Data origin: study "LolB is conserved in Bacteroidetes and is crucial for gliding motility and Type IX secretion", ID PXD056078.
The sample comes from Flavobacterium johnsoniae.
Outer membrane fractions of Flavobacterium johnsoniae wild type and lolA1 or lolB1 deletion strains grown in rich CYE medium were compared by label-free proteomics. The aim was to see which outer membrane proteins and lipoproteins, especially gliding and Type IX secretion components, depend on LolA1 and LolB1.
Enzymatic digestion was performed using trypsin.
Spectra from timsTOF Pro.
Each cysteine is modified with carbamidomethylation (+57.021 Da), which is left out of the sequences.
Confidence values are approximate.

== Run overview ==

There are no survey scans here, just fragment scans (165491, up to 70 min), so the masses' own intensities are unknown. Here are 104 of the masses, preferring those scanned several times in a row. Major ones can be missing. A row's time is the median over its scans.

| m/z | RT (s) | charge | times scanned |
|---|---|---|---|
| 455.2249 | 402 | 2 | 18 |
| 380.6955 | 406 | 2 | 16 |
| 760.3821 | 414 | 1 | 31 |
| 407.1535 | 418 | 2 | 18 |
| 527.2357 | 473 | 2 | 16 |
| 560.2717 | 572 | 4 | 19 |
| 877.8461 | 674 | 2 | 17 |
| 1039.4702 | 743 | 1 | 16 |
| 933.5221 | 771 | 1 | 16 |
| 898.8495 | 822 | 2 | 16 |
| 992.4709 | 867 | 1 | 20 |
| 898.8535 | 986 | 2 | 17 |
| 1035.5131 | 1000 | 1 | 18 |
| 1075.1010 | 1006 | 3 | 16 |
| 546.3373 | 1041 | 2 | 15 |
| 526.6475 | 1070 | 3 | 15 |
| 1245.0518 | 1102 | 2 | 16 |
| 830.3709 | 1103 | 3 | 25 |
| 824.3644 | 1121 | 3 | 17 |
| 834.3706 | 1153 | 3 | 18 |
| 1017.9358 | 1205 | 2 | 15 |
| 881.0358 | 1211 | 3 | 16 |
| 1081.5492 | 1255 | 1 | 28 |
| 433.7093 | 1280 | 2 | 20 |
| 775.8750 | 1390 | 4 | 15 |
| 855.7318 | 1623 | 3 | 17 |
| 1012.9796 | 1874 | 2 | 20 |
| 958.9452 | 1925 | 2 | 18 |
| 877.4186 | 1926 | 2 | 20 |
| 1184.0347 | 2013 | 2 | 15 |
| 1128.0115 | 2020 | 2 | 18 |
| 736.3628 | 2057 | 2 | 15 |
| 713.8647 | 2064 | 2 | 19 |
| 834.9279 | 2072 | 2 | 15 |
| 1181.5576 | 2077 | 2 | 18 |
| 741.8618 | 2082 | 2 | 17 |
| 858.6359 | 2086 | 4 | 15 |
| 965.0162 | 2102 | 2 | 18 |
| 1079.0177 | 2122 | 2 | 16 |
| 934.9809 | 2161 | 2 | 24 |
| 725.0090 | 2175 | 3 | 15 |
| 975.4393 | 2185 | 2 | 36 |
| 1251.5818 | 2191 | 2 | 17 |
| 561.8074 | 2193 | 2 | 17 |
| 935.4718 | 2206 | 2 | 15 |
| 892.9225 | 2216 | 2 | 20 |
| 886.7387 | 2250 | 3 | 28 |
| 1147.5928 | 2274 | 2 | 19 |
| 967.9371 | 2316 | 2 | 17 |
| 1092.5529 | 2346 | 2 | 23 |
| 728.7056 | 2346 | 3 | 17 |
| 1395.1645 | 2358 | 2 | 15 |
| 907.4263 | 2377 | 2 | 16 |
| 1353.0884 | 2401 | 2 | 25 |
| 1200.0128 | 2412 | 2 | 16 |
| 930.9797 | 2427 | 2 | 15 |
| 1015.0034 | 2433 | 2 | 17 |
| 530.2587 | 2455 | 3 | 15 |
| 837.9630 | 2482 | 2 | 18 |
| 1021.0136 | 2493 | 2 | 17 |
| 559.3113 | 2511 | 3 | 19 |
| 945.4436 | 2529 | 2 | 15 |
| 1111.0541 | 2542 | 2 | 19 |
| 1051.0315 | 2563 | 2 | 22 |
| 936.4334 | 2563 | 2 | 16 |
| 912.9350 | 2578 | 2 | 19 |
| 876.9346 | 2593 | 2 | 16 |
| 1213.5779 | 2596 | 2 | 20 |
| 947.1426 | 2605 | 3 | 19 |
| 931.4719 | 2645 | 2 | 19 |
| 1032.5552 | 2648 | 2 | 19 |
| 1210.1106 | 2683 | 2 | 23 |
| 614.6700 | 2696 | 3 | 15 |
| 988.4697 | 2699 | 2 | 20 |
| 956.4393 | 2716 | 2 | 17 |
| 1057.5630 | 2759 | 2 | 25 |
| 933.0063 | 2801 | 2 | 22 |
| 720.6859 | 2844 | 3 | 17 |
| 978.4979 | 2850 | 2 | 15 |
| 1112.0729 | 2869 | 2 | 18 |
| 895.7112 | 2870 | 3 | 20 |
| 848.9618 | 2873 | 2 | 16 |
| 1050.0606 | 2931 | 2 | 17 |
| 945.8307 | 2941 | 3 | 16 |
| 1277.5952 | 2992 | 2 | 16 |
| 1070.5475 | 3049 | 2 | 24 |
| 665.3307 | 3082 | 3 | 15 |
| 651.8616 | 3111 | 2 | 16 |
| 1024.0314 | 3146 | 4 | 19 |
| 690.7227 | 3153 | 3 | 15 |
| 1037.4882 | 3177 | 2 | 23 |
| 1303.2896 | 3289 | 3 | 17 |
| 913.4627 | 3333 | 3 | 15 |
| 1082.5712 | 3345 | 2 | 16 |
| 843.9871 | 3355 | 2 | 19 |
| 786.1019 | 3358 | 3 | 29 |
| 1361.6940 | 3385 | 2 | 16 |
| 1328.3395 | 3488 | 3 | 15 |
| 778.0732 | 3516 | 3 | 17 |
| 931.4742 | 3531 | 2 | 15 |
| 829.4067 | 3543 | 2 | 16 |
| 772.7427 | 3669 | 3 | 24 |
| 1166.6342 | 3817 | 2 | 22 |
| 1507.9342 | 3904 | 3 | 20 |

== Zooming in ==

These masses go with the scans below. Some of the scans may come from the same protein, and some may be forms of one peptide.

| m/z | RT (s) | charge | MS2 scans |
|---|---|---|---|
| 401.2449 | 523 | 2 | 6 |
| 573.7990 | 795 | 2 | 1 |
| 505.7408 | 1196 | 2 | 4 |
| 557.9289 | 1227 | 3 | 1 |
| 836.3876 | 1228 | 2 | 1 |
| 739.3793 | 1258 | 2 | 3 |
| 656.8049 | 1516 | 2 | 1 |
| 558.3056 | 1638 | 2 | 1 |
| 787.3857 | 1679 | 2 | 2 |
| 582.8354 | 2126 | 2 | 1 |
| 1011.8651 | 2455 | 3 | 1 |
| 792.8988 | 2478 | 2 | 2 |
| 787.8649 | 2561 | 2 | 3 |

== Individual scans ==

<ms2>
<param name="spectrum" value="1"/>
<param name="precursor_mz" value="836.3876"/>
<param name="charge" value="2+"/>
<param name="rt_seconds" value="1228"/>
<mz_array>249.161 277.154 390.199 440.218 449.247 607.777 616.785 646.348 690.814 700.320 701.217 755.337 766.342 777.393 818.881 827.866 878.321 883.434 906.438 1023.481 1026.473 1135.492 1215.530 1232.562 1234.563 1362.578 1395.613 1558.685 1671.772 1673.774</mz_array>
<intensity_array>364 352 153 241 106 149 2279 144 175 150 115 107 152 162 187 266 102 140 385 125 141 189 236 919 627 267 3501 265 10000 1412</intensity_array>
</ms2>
Leading candidate: LYYPNDEMQKNEK
Certainty: 99%
Assignments:
249.161,a2
277.154,b2
390.199,y3
440.218,b3
607.777,y10-H2O(2+)
616.785,y10(2+)
646.348,y5
766.342,b6
777.393,y6
827.866,precursor-NH3(2+)
906.438,y7
1135.492,y9
1215.530,y10-NH3
1232.562,y10
1395.613,y11
1558.685,y12
1671.772,precursor

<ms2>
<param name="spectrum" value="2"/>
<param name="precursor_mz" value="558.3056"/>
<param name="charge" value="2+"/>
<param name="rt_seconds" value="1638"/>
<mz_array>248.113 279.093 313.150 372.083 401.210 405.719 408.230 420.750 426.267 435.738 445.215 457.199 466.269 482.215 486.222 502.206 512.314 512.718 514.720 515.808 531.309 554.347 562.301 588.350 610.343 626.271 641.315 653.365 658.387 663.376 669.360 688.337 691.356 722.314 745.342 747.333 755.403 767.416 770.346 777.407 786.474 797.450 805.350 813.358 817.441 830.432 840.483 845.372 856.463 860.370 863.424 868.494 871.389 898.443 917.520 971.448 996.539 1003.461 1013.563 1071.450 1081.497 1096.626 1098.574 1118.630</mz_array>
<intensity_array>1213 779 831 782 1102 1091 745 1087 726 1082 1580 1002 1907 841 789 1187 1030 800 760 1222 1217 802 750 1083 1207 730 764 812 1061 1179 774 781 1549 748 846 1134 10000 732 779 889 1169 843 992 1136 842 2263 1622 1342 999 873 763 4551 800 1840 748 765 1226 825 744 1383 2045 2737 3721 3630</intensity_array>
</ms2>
Leading candidate: none found

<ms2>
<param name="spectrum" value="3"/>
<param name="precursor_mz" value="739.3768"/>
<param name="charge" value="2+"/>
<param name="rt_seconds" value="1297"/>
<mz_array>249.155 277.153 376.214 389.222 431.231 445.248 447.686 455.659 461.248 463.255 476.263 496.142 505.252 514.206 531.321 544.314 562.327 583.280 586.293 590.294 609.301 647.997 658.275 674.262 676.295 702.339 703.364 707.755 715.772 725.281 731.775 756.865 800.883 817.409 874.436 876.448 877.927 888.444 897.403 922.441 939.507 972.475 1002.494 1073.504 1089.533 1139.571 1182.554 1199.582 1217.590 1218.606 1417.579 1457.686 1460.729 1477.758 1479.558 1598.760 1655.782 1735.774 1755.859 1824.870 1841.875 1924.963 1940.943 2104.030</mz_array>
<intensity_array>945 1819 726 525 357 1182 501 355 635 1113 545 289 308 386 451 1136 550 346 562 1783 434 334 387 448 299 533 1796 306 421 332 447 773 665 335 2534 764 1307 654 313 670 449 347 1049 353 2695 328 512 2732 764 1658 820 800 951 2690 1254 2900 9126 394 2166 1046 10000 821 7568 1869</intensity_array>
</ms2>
Leading candidate: FIQSQGNIENATR
Certainty: 99%
Assignments:
389.222,b3
461.248,y4
586.293,b5-H2O
590.294,y5
609.301,y11(2+)
703.364,y6
817.409,y7
874.436,y8
888.444,b8
1002.494,y9
1089.533,y10
1199.582,y11-H2O
1217.590,y11
Another precursor seems to contribute: IYVSVGSGSNNAEHGVDKEVR/3 at m/z 739.70, with b2 277.153, b4 463.255, b5 562.327, y8 939.507, y15 1598.760, y16 1655.782, y18 1841.875, y19 1940.943

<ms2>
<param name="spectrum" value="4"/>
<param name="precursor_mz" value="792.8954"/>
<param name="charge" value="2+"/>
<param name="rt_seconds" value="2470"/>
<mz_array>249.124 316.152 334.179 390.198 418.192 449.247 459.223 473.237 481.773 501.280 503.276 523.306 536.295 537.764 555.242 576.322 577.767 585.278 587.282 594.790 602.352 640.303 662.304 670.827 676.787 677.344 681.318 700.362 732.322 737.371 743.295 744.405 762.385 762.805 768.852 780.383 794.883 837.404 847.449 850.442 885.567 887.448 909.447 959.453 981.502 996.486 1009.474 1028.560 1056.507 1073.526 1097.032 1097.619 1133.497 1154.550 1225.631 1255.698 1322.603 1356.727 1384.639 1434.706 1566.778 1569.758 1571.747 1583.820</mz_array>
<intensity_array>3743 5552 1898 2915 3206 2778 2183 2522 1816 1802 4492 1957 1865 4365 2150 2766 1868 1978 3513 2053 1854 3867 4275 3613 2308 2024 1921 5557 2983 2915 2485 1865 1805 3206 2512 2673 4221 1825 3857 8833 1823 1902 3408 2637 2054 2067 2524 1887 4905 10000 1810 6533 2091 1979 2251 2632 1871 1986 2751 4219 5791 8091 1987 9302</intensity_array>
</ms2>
Leading candidate: SLDVNFLN(deam)YQENK
Certainty: 35%
Assignments:
316.152,b3
390.198,y3
681.318,y5
909.447,y7
1056.507,y8
1384.639,y11

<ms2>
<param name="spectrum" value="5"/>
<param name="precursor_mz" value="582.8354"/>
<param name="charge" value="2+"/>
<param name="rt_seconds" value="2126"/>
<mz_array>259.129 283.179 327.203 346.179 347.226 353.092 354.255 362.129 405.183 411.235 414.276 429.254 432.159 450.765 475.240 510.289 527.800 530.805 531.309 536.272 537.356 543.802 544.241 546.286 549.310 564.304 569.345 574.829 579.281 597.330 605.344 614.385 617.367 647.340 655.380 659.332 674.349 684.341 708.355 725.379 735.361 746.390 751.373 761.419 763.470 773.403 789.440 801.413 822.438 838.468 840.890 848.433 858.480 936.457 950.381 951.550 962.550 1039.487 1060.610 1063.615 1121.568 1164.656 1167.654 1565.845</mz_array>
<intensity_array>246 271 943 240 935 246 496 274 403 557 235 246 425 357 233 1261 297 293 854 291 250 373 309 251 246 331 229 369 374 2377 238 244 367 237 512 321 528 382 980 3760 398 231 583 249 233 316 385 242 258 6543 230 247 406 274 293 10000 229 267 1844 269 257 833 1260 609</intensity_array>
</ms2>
Leading candidate: NVLLQSYSLK
Certainty: 99%
Assignments:
327.203,b3
347.226,y3
510.289,y4
597.330,y5
655.380,b6
708.355,y6-NH3
725.379,y6
801.413,b7-NH3
838.468,y7
951.550,y8
1164.656,precursor

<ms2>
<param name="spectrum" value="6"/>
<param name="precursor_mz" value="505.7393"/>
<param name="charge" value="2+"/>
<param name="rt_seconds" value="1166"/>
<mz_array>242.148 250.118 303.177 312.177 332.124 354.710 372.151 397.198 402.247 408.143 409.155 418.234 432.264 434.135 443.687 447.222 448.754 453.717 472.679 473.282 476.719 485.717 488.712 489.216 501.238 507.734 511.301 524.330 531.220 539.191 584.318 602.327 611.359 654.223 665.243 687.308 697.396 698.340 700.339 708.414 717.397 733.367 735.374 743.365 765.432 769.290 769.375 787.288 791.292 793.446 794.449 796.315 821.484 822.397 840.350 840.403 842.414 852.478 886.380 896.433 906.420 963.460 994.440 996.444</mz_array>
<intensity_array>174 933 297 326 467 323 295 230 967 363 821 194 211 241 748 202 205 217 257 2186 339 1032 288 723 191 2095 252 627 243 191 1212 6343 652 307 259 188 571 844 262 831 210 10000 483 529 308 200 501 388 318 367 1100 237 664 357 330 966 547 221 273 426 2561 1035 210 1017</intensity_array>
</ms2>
Leading candidate: NYMEAVQR
Certainty: 99%
Assignments:
250.118,a2
303.177,y2
402.247,y3
409.155,b3
473.282,y4
584.318,y5-H2O
602.327,y5
733.367,y6
896.433,y7

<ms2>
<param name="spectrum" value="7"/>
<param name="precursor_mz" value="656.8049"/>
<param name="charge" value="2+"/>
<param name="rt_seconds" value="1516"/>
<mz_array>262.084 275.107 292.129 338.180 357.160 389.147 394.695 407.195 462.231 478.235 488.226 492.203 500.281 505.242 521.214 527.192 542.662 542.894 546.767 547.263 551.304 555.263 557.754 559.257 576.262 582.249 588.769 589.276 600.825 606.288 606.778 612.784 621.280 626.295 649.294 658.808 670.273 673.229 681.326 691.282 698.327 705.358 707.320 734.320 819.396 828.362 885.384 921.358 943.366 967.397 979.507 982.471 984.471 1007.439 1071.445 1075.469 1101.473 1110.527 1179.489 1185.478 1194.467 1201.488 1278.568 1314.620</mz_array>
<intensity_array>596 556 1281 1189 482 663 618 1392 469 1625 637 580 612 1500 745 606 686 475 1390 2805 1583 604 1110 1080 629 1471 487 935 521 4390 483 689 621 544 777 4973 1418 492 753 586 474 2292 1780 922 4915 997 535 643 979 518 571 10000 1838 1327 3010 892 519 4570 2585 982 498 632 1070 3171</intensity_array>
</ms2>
Leading candidate: AMQYNVQAMEK
Certainty: 99%
Assignments:
292.129,QY internal
407.195,y3
478.235,y4
505.242,QYNV internal
546.767,y9-H2O(2+)
547.263,y9-NH3(2+)
589.276,y5-NH3
606.288,y5
612.784,y10-NH3(2+)
621.280,y10(2+)
705.358,y6
707.320,b6
819.396,y7
982.471,y8
1110.527,y9

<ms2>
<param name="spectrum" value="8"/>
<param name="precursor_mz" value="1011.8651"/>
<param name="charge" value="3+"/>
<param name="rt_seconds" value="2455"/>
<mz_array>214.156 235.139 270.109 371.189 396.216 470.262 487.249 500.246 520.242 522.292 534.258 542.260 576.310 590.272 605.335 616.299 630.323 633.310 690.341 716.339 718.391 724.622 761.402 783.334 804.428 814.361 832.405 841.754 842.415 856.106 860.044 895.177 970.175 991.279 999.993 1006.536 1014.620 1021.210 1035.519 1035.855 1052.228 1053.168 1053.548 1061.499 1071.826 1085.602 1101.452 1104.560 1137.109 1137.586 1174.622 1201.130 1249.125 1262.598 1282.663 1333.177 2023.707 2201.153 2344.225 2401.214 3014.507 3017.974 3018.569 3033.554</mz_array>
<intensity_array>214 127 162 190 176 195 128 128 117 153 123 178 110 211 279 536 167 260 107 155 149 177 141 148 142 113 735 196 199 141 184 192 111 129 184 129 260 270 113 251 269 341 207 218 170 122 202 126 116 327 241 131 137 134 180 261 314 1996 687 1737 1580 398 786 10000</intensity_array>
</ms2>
Leading candidate: QLEVYGAAPASQASIDAYVNAKPLAAGTEK
Certainty: 60%
Assignments:
214.156,a2
371.189,b3
470.262,b4
487.249,y5-H2O
576.310,y6
616.299,b5-NH3
690.341,b6
804.428,a8
832.405,b8
1137.109,y23(2+)
1201.130,y25(2+)
1282.663,y26(2+)
2344.225,y24
2401.214,y25
3033.554,precursor

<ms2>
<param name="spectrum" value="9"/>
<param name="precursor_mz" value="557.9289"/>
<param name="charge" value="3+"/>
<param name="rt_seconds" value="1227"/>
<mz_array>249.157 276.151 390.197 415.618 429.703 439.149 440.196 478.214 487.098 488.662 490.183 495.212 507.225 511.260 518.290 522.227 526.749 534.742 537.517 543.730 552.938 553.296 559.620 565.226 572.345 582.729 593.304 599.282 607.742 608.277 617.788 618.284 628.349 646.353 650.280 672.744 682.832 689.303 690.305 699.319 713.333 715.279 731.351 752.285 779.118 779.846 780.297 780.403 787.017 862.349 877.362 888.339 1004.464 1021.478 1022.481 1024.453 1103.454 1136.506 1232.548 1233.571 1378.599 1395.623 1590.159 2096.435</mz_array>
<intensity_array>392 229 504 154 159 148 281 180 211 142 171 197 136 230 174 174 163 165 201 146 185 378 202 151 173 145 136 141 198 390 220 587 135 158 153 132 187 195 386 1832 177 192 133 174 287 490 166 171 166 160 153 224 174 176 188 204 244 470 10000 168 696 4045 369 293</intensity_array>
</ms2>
The same neutral mass as scan 1, at another charge and at about the same time. The peaks in common include scan 1's y3, y5, y10 and y11.
Leading candidate: LYYPNDEMQKNEK
Certainty: 99%
Assignments:
249.157,a2
276.151,y2
390.197,y3
518.290,y4
608.277,y10-NH3(2+)
628.349,y5-H2O
646.353,y5
689.303,y11-H2O(2+)
690.305,b11-NH3(2+)
779.846,y12(2+)
877.362,b7-H2O
1021.478,y8
1022.481,y8 M+1
1232.548,y10
1378.599,b11-H2O
1395.623,y11

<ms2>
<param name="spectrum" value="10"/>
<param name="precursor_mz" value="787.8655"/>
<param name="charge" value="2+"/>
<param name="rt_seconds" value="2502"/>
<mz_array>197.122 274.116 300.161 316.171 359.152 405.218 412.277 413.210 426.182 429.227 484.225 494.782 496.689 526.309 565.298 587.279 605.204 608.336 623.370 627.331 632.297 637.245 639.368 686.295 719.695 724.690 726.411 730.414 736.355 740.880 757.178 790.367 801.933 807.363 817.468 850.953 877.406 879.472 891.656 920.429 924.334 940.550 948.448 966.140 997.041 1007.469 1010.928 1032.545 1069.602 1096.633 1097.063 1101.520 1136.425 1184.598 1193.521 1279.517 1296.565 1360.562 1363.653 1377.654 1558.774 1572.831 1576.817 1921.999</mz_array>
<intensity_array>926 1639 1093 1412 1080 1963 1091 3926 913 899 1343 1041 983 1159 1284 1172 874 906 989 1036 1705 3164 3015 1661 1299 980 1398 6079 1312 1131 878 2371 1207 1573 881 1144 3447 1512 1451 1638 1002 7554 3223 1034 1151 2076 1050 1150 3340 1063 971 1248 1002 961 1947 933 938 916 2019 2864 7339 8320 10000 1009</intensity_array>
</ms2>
Leading candidate: QLYYSWMVAEER
Certainty: 90%
Assignments:
405.218,b3
920.429,y7
1007.469,y8

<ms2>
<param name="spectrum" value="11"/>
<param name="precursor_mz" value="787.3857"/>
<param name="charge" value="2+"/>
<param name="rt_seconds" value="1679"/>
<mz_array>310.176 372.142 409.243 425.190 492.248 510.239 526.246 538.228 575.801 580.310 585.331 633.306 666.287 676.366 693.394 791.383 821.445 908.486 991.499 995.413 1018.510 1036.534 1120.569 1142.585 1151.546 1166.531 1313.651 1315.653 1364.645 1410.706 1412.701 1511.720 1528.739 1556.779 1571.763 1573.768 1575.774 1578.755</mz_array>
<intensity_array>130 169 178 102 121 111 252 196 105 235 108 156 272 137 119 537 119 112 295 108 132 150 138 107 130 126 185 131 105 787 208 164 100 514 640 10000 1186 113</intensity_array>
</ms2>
Leading candidate: YPYNQSQLGNVYK
Certainty: 90%
Assignments:
310.176,y2
409.243,y3
510.239,a4
538.228,b4
575.801,y10(2+)
580.310,y5
666.287,b5
676.366,y6-NH3
693.394,y6
821.445,y7
908.486,y8
1036.534,y9
1313.651,y11
1410.706,y12
1573.768,precursor

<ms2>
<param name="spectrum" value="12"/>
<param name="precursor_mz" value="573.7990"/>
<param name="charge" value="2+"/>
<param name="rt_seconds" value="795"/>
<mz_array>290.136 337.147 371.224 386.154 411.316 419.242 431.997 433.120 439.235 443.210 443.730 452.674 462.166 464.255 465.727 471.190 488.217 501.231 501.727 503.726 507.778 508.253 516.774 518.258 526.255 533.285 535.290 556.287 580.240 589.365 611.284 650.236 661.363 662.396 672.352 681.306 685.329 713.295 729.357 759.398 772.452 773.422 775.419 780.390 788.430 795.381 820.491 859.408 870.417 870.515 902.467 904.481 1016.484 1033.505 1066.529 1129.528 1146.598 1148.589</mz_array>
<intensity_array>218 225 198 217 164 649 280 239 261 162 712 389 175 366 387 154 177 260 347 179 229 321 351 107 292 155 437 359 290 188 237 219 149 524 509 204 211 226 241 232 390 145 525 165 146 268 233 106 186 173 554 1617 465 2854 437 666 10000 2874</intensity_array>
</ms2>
Leading candidate: IEENKNMIR
Certainty: 99%
Assignments:
419.242,y3
443.730,y7-H2O(2+)
501.231,EENK internal
508.253,y8-H2O(2+)
533.285,y4
775.419,y6
859.408,b7
1016.484,y8-NH3
1033.505,y8

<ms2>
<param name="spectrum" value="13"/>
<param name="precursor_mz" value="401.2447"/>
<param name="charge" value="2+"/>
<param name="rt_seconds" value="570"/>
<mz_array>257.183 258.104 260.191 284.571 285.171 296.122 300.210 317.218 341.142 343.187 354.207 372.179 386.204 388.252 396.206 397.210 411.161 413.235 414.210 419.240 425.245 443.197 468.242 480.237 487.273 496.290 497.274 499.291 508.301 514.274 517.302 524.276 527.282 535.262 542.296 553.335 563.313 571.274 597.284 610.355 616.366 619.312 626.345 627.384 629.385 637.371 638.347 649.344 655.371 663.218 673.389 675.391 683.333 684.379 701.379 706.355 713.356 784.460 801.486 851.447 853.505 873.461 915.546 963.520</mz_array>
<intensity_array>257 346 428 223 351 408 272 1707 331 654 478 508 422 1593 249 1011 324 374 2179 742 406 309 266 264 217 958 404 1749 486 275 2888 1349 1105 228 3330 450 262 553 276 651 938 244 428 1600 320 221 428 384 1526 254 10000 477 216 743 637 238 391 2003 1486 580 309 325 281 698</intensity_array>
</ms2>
Leading candidate: KGVEAGIK
Certainty: 99%
Assignments:
317.218,y3
388.252,y4
397.210,b4-NH3
468.242,b5-NH3
499.291,y5-H2O
517.302,y5
524.276,b6-H2O
542.296,b6
616.366,y6
627.384,a7
637.371,b7-H2O
638.347,b7-NH3
655.371,b7
673.389,y7
801.486,precursor

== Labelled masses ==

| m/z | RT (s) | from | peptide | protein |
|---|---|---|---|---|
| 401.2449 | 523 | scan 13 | KGVEAGIK | Starch-binding associating with outer membrane (A0A1M5IBU1) |
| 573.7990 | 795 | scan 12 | IEENKNMIR | Outer membrane protein-like protein (A5FFD1) |
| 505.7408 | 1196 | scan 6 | NYMEAVQR | Starch-binding associating with outer membrane (A0A1M5IBU1) |
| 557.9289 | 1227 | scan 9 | LYYPNDEMQKNEK | Starch-binding associating with outer membrane (A0A1M5IBU1) |
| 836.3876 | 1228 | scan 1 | LYYPNDEMQKNEK | Starch-binding associating with outer membrane (A0A1M5IBU1) |
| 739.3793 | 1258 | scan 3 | FIQSQGNIENATR | Outer membrane protein-like protein (A5FFD1) |
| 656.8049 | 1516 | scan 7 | AMQYNVQAMEK | Outer membrane protein-like protein (A5FFD1) |
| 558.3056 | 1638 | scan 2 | unassigned | - |
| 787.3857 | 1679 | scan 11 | YPYNQSQLGNVYK | Outer membrane protein-like protein (A5FFD1) |
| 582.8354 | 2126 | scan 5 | NVLLQSYSLK | Outer membrane protein-like protein (A5FFD1) |
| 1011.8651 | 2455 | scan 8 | QLEVYGAAPASQASIDAYVNAKPLAAGTEK (uncertain) | Starch-binding associating with outer membrane (A0A1M5IBU1), if the peptide is right |
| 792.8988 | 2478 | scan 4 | SLDVNFLN(deam)YQENK (only a guess) | Outer membrane protein-like protein (A5FFD1), if the peptide is right |
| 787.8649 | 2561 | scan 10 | QLYYSWMVAEER | Outer membrane protein-like protein (A5FFD1) |

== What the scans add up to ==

- Scans 1, 6, 9 and 13: 3 peptides of Starch-binding associating with outer membrane (SAMN05444388_10230, A0A1M5IBU1). These scans cover residues 384-391 and 469-489 of its 505 residues. Scan 8 may belong here too.
- Scans 3, 5, 7, 10, 11 and 12: 6 peptides of Outer membrane protein-like protein (Fjoh_3070, A5FFD1). These scans cover residues 39-48, 110-122, 135-146, 168-180, 185-193 and 312-322 of its 415 residues. Scan 4 may belong here too.